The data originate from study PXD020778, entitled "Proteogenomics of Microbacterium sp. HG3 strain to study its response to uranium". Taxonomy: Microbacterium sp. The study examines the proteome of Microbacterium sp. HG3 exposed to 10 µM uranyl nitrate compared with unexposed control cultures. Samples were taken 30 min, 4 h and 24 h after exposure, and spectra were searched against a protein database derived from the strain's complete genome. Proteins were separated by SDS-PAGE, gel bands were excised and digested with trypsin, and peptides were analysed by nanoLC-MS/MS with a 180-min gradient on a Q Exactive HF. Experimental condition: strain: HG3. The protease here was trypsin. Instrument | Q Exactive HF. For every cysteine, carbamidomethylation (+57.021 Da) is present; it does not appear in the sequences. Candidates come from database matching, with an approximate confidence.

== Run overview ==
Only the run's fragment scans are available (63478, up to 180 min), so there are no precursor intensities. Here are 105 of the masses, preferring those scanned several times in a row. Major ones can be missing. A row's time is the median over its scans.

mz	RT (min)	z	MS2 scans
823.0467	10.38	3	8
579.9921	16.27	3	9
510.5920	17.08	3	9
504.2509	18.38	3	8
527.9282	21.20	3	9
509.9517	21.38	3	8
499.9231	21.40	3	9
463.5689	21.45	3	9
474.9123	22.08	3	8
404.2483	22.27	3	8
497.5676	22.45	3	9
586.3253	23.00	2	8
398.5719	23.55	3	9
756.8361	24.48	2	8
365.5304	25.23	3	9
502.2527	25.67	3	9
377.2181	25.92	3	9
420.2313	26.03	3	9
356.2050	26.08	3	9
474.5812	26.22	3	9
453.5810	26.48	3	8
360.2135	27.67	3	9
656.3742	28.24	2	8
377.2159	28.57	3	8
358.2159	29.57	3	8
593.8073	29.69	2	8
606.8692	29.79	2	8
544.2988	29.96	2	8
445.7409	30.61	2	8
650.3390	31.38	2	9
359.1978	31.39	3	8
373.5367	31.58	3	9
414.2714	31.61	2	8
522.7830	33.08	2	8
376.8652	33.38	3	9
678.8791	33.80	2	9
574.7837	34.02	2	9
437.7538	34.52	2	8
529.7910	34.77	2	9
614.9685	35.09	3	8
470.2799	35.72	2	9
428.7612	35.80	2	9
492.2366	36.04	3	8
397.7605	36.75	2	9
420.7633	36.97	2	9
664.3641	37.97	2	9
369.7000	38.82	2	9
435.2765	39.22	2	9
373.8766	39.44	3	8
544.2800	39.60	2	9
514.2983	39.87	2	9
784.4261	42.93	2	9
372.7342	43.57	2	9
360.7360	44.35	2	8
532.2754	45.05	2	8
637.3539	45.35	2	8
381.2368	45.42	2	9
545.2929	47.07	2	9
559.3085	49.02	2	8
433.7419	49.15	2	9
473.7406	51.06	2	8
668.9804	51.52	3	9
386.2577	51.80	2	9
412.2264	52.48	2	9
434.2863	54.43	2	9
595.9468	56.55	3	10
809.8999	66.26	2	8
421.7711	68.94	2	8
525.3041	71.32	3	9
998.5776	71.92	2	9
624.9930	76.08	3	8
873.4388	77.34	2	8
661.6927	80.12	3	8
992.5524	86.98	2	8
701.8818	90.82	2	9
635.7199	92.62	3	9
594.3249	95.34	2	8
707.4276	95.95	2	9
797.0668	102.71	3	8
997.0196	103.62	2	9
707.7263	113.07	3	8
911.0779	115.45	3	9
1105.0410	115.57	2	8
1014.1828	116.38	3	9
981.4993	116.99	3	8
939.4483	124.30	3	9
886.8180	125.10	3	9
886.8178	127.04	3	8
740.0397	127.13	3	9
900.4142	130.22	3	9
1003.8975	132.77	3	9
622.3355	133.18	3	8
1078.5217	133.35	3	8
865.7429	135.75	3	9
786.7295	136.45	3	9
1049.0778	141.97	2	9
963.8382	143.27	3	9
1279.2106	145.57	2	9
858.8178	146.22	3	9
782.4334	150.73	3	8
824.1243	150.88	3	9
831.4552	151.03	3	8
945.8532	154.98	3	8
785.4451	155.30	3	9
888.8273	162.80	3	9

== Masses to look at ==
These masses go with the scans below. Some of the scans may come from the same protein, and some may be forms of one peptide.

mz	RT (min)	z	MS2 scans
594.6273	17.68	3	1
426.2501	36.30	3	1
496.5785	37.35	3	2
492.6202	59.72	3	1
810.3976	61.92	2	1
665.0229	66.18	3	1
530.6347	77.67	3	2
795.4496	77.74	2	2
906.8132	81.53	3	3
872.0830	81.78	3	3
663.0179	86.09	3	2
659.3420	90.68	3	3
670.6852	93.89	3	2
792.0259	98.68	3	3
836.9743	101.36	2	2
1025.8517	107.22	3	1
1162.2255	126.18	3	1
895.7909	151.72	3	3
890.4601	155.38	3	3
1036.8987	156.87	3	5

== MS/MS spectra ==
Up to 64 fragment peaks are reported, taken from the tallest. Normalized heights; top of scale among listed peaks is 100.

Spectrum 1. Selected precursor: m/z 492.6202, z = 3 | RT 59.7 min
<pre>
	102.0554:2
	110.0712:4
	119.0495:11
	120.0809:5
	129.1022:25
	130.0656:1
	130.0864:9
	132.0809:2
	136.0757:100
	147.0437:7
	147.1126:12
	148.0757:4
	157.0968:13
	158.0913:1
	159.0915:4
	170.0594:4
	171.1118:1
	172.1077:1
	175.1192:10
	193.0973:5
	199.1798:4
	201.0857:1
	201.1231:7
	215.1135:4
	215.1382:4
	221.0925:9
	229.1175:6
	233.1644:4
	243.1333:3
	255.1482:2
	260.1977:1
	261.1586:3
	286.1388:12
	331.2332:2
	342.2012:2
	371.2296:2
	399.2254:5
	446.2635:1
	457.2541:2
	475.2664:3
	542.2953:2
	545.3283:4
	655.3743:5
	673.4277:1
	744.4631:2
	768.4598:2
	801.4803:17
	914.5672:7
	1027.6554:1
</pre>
Interpretation: YGVELIGAKVDAIK 99%
Peak labels:
147.1126: y(1)
260.1977: y(2)
331.2332: y(3)
446.2635: y(4)
545.3283: y(5)
673.4277: y(6)
744.4631: y(7)
801.4803: y(8)
914.5672: y(9)
1027.6554: y(10)
221.0925: b(2)
129.1022: y(1)-18
130.0864: y(1)-17
457.2541: b(9)-18(2+)
193.0973: a(2)
157.0968: internal-GV
171.1118: internal-IG
201.1231: internal-VE-28
215.1382: internal-EL-28
229.1175: internal-VE
243.1333: internal-EL
286.1388: internal-GVE
342.2012: internal-VEL
399.2254: internal-GVEL
102.0554: imm E
136.0757: imm Y

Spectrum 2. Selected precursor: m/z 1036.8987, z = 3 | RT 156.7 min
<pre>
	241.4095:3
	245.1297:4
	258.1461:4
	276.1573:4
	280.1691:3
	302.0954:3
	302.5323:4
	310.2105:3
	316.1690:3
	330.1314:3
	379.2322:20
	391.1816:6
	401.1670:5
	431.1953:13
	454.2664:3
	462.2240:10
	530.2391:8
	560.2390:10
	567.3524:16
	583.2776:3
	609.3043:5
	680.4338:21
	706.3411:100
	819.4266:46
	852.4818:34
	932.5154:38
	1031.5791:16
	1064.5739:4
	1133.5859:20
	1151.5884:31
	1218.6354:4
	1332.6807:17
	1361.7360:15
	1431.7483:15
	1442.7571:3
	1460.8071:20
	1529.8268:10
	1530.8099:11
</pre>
Interpretation: unassigned

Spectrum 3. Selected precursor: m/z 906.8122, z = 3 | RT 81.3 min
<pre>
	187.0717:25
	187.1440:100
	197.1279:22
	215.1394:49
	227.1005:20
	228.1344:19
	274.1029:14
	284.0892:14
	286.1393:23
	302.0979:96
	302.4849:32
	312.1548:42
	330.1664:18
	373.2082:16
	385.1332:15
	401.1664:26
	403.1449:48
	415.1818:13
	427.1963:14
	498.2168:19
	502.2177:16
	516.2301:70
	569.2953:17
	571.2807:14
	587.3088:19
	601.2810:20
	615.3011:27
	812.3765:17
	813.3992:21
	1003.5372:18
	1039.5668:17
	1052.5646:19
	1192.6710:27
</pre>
Interpretation: LTDGEVVVDEIAVADAHPLGARPFAR 60% or something else 40%
Peak labels:
1192.6710: y(11)
1052.5646: y(20)(2+)
215.1394: b(2)
330.1664: b(3)
516.2301: b(5)
615.3011: b(6)
197.1279: b(2)-18
312.1548: b(3)-18
498.2168: b(5)-18
187.1440: a(2)
187.0717: internal-GE
274.1029: internal-TDG
284.0892: internal-DGE-18
286.1393: internal-GEV
302.0979: internal-DGE
401.1664: internal-DGEV
403.1449: internal-TDGE

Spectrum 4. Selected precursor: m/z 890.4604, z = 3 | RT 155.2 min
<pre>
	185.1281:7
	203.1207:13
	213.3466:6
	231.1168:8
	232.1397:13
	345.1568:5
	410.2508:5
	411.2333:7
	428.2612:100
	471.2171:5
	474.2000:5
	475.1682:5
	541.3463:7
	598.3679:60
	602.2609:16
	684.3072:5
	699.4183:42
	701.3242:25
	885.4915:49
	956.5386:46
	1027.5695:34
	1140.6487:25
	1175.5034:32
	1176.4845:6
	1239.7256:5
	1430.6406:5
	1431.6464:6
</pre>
Interpretation: MVNEQVTEEDIAAVIAAWTGIPVGR 99%
Peak labels:
232.1397: y(2)
428.2612: y(4)
541.3463: y(5)
598.3679: y(6)
699.4183: y(7)
885.4915: y(8)
956.5386: y(9)
1027.5695: y(10)
1140.6487: y(11)
1239.7256: y(12)
231.1168: b(2)
345.1568: b(3)
474.2000: b(4)
602.2609: b(5)
701.3242: b(6)
1175.5034: b(10)
1430.6406: b(13)
410.2508: y(4)-18
411.2333: y(4)-17
684.3072: b(6)-17
203.1207: a(2)
185.1281: internal-IA
471.2171: internal-VNEQ
475.1682: internal-TEED
1431.6464: b(13) 13C

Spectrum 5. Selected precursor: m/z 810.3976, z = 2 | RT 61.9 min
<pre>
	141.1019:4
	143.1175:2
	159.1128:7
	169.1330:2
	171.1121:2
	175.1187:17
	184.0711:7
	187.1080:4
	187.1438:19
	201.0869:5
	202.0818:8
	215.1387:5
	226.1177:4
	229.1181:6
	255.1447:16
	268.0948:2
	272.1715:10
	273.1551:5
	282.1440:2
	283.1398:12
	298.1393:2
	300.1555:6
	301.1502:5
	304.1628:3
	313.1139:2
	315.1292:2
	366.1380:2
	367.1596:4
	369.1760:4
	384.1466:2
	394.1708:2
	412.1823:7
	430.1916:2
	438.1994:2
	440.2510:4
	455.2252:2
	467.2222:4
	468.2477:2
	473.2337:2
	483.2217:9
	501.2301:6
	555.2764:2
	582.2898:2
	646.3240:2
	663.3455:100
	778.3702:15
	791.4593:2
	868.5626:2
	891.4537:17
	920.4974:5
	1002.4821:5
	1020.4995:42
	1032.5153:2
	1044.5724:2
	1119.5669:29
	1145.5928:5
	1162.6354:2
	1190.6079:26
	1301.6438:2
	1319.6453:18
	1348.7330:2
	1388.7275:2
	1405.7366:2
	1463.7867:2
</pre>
Interpretation: GGSVEAVELDPVYER 99%
Peak labels:
175.1187: y(1)
304.1628: y(2)
467.2222: y(3)
663.3455: y(5)
778.3702: y(6)
891.4537: y(7)
1020.4995: y(8)
1119.5669: y(9)
1190.6079: y(10)
1319.6453: y(11)
202.0818: b(3)
301.1502: b(4)
430.1916: b(5)
501.2301: b(6)
646.3240: y(5)-17
1002.4821: y(8)-18
1301.6438: y(11)-18
184.0711: b(3)-18
283.1398: b(4)-18
412.1823: b(5)-18
483.2217: b(6)-18
582.2898: b(7)-18
273.1551: a(4)
473.2337: a(6)
143.1175: internal-AV-28
159.1128: internal-SV-28
171.1121: internal-AV
187.1080: internal-SV
201.0869: internal-EA
229.1181: internal-VE
282.1440: internal-VEA-18
300.1555: internal-VEA

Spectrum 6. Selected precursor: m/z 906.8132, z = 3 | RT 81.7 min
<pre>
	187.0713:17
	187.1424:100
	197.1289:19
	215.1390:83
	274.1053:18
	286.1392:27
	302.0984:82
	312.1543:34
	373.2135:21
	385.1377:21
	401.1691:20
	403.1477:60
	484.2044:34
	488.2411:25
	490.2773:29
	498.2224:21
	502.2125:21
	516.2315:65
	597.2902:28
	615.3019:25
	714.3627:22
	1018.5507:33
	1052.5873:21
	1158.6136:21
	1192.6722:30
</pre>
Interpretation: LTDGEVVVDEIAVADAHPLGARPFAR 60% or something else 40%
Peak labels:
490.2773: y(4)
1192.6722: y(11)
215.1390: b(2)
516.2315: b(5)
615.3019: b(6)
714.3627: b(7)
197.1289: b(2)-18
312.1543: b(3)-18
498.2224: b(5)-18
597.2902: b(6)-18
187.1424: a(2)
187.0713: internal-GE
274.1053: internal-TDG
286.1392: internal-GEV
302.0984: internal-DGE
401.1691: internal-DGEV
403.1477: internal-TDGE

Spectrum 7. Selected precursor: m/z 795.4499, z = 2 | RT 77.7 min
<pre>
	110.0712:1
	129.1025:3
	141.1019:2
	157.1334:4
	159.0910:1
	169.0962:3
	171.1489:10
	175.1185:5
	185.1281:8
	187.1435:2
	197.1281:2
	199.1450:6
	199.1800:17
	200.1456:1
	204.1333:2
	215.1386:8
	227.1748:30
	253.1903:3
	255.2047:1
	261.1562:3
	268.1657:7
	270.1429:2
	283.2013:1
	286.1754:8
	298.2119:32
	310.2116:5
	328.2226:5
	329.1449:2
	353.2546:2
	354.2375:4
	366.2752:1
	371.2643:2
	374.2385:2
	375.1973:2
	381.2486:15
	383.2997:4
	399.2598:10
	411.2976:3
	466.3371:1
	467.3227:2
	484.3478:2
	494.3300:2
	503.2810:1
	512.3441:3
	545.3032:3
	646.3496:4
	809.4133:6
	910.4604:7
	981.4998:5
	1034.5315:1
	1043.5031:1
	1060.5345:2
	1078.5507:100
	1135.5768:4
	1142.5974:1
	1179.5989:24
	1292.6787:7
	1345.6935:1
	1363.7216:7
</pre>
Interpretation: LLALTPATYTGIAER 99%
Peak labels:
175.1185: y(1)
375.1973: y(3)
545.3032: y(5)
646.3496: y(6)
809.4133: y(7)
910.4604: y(8)
981.4998: y(9)
1078.5507: y(10)
1179.5989: y(11)
1292.6787: y(12)
1363.7216: y(13)
227.1748: b(2)
298.2119: b(3)
411.2976: b(4)
512.3441: b(5)
1060.5345: y(10)-18
494.3300: b(5)-18
199.1800: a(2)
383.2997: a(4)
484.3478: a(5)
141.1019: internal-PA-28
157.1334: internal-LA-28
169.0962: internal-PA
185.1281: internal-LA
187.1435: internal-LT-28
197.1281: internal-LT-18
215.1386: internal-LT
268.1657: internal-ALT-18
270.1429: internal-TPA
286.1754: internal-ALT
399.2598: internal-LALT

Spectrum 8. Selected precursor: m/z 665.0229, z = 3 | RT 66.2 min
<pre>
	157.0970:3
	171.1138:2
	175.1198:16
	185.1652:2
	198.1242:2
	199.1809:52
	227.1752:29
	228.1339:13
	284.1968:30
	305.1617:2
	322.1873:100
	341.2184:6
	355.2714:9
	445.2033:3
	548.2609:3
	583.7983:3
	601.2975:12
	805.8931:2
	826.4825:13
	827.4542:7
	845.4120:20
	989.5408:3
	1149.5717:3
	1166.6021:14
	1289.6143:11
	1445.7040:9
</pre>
Interpretation: LLGVGGSKDPLEAYRDFR 90%
Peak labels:
175.1198: y(1)
322.1873: y(2)
1166.6021: y(9)
583.7983: y(9)(2+)
805.8931: y(14)(2+)
227.1752: b(2)
284.1968: b(3)
827.4542: b(9)
305.1617: y(2)-17
1149.5717: y(9)-17
199.1809: a(2)
157.0970: internal-GV
171.1138: internal-LG

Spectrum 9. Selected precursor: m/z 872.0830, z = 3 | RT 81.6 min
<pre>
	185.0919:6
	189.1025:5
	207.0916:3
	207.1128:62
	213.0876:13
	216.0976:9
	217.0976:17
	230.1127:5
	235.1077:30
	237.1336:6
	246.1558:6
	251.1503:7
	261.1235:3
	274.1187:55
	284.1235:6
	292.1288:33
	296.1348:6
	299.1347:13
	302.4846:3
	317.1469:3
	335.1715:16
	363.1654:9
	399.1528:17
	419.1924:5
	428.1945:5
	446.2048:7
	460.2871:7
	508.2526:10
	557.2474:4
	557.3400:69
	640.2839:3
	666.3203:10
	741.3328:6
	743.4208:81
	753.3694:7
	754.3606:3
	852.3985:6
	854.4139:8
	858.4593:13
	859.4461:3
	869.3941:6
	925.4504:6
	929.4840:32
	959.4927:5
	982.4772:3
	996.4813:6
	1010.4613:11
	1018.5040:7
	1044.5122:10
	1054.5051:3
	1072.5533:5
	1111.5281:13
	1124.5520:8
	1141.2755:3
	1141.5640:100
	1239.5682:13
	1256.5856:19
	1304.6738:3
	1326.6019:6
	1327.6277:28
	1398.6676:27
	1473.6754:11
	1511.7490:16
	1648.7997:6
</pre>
Interpretation: FSGATGTWSAHLAADPDADWPTIAR 99%
Peak labels:
246.1558: y(2)
460.2871: y(4)
557.3400: y(5)
743.4208: y(6)
929.4840: y(8)
1044.5122: y(9)
1141.5640: y(10)
1256.5856: y(11)
1327.6277: y(12)
1398.6676: y(13)
1511.7490: y(14)
1648.7997: y(15)
235.1077: b(2)
292.1288: b(3)
363.1654: b(4)
1473.6754: b(15)
1239.5682: y(11)-17
217.0976: b(2)-18
274.1187: b(3)-18
446.2048: b(5)-18
207.1128: a(2)
335.1715: a(4)
185.0919: internal-DP-28
213.0876: internal-DP
216.0976: internal-SGA
230.1127: internal-GAT
251.1503: internal-HL
284.1235: internal-ADP
296.1348: internal-SAH
317.1469: internal-SGAT
399.1528: internal-ADPD

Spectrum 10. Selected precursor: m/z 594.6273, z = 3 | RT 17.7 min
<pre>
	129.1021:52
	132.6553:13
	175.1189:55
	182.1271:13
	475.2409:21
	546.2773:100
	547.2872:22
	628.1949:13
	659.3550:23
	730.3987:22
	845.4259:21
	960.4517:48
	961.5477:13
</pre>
Interpretation: KDDRGHLDDAIAHYR 99%
Peak labels:
175.1189: y(1)
475.2409: y(3)
546.2773: y(4)
659.3550: y(5)
730.3987: y(6)
845.4259: y(7)
960.4517: y(8)

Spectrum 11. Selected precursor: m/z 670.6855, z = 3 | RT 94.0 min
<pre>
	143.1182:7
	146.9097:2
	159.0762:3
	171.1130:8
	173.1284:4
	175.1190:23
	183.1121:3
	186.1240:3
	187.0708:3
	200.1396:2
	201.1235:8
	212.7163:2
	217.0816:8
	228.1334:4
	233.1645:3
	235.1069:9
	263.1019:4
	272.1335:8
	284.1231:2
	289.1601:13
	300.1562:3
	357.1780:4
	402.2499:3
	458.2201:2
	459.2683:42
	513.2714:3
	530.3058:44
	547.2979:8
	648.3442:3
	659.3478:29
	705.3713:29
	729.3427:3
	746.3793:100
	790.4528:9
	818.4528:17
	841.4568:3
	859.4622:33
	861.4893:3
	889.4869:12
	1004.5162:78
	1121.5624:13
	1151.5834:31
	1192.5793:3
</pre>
Interpretation: YRGAVTGLADFLSEAGLNR 99%
Peak labels:
175.1190: y(1)
289.1601: y(2)
402.2499: y(3)
459.2683: y(4)
530.3058: y(5)
659.3478: y(6)
746.3793: y(7)
859.4622: y(8)
1121.5624: y(10)
547.2979: b(5)
648.3442: b(6)
705.3713: b(7)
818.4528: b(8)
889.4869: b(9)
1004.5162: b(10)
1151.5834: b(11)
272.1335: y(2)-17
513.2714: y(5)-17
841.4568: y(8)-18
790.4528: a(8)
861.4893: a(9)
143.1182: internal-AV-28
159.0762: internal-TG
171.1130: internal-AV
173.1284: internal-VT-28
183.1121: internal-VT-18
187.0708: internal-AD
200.1396: internal-LN-28
201.1235: internal-VT
217.0816: internal-SE
228.1334: internal-LN
235.1069: internal-DF-28
263.1019: internal-DF
300.1562: internal-LAD
357.1780: internal-GLAD

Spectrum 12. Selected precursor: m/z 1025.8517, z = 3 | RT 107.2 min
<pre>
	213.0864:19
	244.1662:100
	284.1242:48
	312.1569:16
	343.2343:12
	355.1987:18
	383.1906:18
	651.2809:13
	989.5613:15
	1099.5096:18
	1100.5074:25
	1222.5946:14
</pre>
Interpretation: APDVYTSSANLYDLVNAGSVHELDSIVPK picked at isotope +1 55% or something else 45%
Peak labels:
244.1662: y(2)
343.2343: y(3)
284.1242: b(3)
383.1906: b(4)
355.1987: a(4)
213.0864: internal-PD
312.1569: internal-PDV

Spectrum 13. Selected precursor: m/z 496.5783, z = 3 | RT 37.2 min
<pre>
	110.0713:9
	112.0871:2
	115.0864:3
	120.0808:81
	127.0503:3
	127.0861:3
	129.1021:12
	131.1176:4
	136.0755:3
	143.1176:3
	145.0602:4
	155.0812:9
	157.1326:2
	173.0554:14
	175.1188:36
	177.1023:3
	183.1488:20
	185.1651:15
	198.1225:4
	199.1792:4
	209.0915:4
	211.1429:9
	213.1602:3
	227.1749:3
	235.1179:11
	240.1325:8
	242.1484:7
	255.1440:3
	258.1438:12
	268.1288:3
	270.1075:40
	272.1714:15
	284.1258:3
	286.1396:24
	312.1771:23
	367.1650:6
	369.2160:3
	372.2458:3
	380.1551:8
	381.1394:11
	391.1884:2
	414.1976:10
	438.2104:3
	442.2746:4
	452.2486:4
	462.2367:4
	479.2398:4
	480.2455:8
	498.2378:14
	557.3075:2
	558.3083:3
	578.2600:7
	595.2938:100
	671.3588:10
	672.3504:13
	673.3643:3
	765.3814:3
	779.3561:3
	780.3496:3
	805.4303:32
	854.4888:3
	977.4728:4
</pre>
Interpretation: DGLQPGDPLPGEHR 99%
Peak labels:
175.1188: y(1)
312.1771: y(2)
498.2378: y(4)
595.2938: y(5)
805.4303: y(7)
977.4728: y(9)
173.0554: b(2)
286.1396: b(3)
414.1976: b(4)
780.3496: b(8)
268.1288: b(3)-18
145.0602: a(2)
258.1438: a(3)
127.0861: internal-PG-28
155.0812: internal-PG
183.1488: internal-PL-28
211.1429: internal-PL
242.1484: internal-LQ
270.1075: internal-PGD
284.1258: internal-PGE
480.2455: internal-PGDPL
110.0713: imm H
112.0871: imm R-17

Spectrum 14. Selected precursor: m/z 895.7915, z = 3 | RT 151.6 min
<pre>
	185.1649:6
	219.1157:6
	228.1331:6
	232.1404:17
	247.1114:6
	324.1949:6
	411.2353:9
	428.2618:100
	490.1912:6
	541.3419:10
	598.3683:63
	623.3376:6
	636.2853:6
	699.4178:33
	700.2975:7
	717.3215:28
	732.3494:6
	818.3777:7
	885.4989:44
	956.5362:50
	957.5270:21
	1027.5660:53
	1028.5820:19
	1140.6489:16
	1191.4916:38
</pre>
Relative to scan 4, the neutral mass is about 15.99 Da heavier. Shared peaks include that scan's y(4), y(5), y(6), y(7), y(8), y(9), y(10) and y(11). Moved by the same mass: scan 4's b(2) to 247.1114, b(4) to 490.1912, b(6) to 717.3215, b(10) to 1191.4916.
Interpretation: M(ox)VNEQVTEEDIAAVIAAWTGIPVGR 99%
Peak labels:
232.1404: y(2)
428.2618: y(4)
541.3419: y(5)
598.3683: y(6)
699.4178: y(7)
885.4989: y(8)
956.5362: y(9)
1027.5660: y(10)
1140.6489: y(11)
247.1114: b(2)
490.1912: b(4)
717.3215: b(6)
818.3777: b(7)
1191.4916: b(10)
411.2353: y(4)-17
700.2975: b(6)-17
219.1157: a(2)
228.1331: internal-QV

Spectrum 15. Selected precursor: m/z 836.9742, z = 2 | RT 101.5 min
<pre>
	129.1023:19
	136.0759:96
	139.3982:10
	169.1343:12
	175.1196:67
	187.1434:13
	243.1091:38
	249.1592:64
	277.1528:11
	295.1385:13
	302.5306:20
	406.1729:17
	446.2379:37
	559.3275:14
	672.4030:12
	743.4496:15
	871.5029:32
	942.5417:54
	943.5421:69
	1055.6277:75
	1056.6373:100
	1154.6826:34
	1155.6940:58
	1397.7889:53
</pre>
Interpretation: IYGGQVLAQALLAAER 99%
Peak labels:
175.1196: y(1)
446.2379: y(4)
559.3275: y(5)
672.4030: y(6)
743.4496: y(7)
871.5029: y(8)
942.5417: y(9)
1055.6277: y(10)
1154.6826: y(11)
277.1528: b(2)
249.1592: a(2)
243.1091: internal-GGQ
406.1729: internal-YGGQ
136.0759: imm Y

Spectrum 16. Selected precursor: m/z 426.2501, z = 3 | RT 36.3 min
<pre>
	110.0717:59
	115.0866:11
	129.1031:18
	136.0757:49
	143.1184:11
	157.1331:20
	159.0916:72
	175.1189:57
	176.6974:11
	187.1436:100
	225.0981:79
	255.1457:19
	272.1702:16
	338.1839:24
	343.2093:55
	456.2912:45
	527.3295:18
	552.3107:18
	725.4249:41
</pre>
Interpretation: TLSHLPTAIAPR 99%
Peak labels:
175.1189: y(1)
272.1702: y(2)
343.2093: y(3)
456.2912: y(4)
527.3295: y(5)
725.4249: y(7)
552.3107: b(5)
255.1457: y(2)-17
187.1436: a(2)
225.0981: internal-SH
338.1839: internal-LSH
110.0717: imm H

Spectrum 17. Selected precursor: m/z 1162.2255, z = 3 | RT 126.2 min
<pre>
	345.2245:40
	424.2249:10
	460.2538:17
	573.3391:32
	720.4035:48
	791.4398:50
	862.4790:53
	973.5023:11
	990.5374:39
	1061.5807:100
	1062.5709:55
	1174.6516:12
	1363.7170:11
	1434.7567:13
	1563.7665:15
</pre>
Interpretation: AGALELEGVWSHIAEASDEDDDIAQAAFLDAVR 90%
Peak labels:
345.2245: y(3)
460.2538: y(4)
573.3391: y(5)
720.4035: y(6)
791.4398: y(7)
862.4790: y(8)
990.5374: y(9)
1061.5807: y(10)
1174.6516: y(11)
1363.7170: b(13)
1434.7567: b(14)
1563.7665: b(15)
973.5023: y(9)-17
424.2249: b(5)-18

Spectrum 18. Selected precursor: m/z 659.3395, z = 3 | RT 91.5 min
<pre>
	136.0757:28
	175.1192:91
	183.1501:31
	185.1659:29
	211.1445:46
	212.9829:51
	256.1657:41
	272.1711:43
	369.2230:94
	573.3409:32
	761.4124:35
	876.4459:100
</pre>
Interpretation: AALLDMDGTLVDSTAVVER 90%
Peak labels:
175.1192: y(1)
573.3409: y(5)
761.4124: y(7)
876.4459: y(8)
256.1657: b(3)

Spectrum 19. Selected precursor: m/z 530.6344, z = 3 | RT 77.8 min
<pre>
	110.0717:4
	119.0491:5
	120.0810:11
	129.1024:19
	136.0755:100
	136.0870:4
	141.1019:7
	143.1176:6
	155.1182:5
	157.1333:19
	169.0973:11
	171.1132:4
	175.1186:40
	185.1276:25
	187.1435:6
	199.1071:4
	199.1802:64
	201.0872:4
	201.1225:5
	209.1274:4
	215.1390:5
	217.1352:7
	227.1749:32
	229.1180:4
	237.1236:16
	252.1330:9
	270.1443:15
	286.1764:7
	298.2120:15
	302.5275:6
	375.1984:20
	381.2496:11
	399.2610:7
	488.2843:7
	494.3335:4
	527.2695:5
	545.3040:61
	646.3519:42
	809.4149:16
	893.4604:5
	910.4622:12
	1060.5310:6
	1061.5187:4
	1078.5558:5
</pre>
Same neutral mass as scan 7, at another charge and at about the same time. Shared peaks include that scan's b(3), y(1), y(3), y(5), y(6), y(7), y(8) and y(10).
Interpretation: LLALTPATYTGIAER 95%
Peak labels:
175.1186: y(1)
375.1984: y(3)
488.2843: y(4)
545.3040: y(5)
646.3519: y(6)
809.4149: y(7)
910.4622: y(8)
1078.5558: y(10)
227.1749: b(2)
298.2120: b(3)
1061.5187: y(10)-17
494.3335: b(5)-18
199.1802: a(2)
141.1019: internal-PA-28
143.1176: internal-GI-28
157.1333: internal-LA-28
169.0973: internal-PA
171.1132: internal-GI
185.1276: internal-LA
187.1435: internal-LT-28
199.1071: internal-TP
201.0872: internal-AE
215.1390: internal-LT
252.1330: internal-TPA-18
270.1443: internal-TPA
286.1764: internal-ALT
399.2610: internal-LALT
136.0755: imm Y

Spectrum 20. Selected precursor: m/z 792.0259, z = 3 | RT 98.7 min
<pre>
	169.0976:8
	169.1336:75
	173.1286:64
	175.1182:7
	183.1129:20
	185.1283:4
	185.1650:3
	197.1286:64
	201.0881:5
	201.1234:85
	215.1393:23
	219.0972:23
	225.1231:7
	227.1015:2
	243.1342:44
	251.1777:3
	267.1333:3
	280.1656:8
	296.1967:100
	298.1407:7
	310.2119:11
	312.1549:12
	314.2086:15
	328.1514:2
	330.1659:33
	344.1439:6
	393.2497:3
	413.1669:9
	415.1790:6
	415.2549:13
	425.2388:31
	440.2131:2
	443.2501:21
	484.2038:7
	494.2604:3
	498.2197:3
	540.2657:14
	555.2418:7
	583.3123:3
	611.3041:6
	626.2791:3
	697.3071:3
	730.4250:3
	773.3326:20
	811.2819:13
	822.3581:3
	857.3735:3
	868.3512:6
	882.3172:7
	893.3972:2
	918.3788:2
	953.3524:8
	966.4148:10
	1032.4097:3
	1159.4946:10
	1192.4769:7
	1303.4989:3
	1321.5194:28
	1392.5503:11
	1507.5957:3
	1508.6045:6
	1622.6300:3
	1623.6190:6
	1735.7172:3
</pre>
Interpretation: LSLEPVLDDAPAAEAAPAEDAAAE plus a calcium ion in place of two protons (+37.947 Da), site not determined 90%
Peak labels:
219.0972: y(2)
811.2819: y(8)
882.3172: y(9)
953.3524: y(10)
1321.5194: y(14)
1392.5503: y(15)
1507.5957: y(16)
1622.6300: y(17)
1735.7172: y(18)
201.1234: b(2)
314.2086: b(3)
443.2501: b(4)
201.0881: y(2)-18
1303.4989: y(14)-18
183.1129: b(2)-18
296.1967: b(3)-18
425.2388: b(4)-18
173.1286: a(2)
415.2549: a(4)
169.0976: internal-AP
169.1336: internal-PV-28
197.1286: internal-PV
215.1393: internal-LE-28
225.1231: internal-LE-18
227.1015: internal-EP
243.1342: internal-LE
310.2119: internal-PVL
312.1549: internal-SLE-18
330.1659: internal-SLE
344.1439: internal-LDD
440.2131: internal-PAAEA
540.2657: internal-PVLDD
611.3041: internal-PVLDDA

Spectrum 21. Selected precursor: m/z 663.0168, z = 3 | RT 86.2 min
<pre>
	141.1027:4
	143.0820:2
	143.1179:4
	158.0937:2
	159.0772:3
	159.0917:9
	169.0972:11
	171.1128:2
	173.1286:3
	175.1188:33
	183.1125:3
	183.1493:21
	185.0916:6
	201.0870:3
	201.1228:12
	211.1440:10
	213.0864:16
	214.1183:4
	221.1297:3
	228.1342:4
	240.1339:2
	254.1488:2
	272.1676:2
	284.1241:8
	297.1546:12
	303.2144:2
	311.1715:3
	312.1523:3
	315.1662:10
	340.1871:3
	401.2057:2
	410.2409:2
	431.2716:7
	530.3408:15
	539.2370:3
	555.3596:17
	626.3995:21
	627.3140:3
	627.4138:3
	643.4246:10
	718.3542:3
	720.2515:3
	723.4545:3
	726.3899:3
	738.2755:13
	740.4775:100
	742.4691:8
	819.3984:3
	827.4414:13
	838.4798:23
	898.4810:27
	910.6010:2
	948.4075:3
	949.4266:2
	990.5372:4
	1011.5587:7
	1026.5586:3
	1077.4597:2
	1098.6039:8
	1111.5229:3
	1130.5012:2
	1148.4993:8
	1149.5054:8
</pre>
Interpretation: GGVTGIEVTFSTPDAPAVIR 90%
Peak labels:
175.1188: y(1)
555.3596: y(5)
626.3995: y(6)
838.4798: y(8)
1026.5586: y(10)
214.1183: b(3)
315.1662: b(4)
158.0937: y(1)-17
297.1546: b(4)-18
240.1339: internal-APA
284.1241: internal-PDA
401.2057: internal-TGIE

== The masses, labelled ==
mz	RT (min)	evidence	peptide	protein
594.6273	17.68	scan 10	KDDRGHLDDAIAHYR	-
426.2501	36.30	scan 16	TLSHLPTAIAPR	-
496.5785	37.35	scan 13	DGLQPGDPLPGEHR	GntR family transcriptional regulator (A0ACD4B4S7)
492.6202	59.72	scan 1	YGVELIGAKVDAIK	-
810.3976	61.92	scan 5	GGSVEAVELDPVYER	-
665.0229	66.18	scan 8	LLGVGGSKDPLEAYRDFR	dcp
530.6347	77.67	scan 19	LLALTPATYTGIAER	purB
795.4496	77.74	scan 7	LLALTPATYTGIAER	purB
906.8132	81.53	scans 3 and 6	LTDGEVVVDEIAVADAHPLGARPFAR (uncertain)	-
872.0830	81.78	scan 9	FSGATGTWSAHLAADPDADWPTIAR	purB
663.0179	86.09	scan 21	GGVTGIEVTFSTPDAPAVIR	Bifunctional 4-hydroxy-2-oxoglutarate aldolase/2-dehydro-3-deoxy-phosphogluconate aldolase (A0AAD3X324)
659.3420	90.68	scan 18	AALLDMDGTLVDSTAVVER	-
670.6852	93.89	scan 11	YRGAVTGLADFLSEAGLNR	purB
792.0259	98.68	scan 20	LSLEPVLDDAPAAEAAPAEDAAAE and a calcium ion in place of two protons (+37.947 Da), position not fixed by the fragments	-
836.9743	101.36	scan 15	IYGGQVLAQALLAAER	Acyl-CoA thioesterase 2 (A0AAD3X4U4)
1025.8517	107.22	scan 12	APDVYTSSANLYDLVNAGSVHELDSIVPK picked at isotope +1 (uncertain)	-
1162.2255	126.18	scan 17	AGALELEGVWSHIAEASDEDDDIAQAAFLDAVR	-
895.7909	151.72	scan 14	M(ox)VNEQVTEEDIAAVIAAWTGIPVGR	-
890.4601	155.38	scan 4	MVNEQVTEEDIAAVIAAWTGIPVGR	-
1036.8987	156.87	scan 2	unknown	-

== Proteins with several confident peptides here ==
- Scans 7, 9, 11 and 19: 3 peptides of Adenylosuccinate lyase (purB, A0ACD4BAY7, Microbacterium maritypicum). These scans cover residues 19-37, 208-232 and 443-457 of its 460 residues.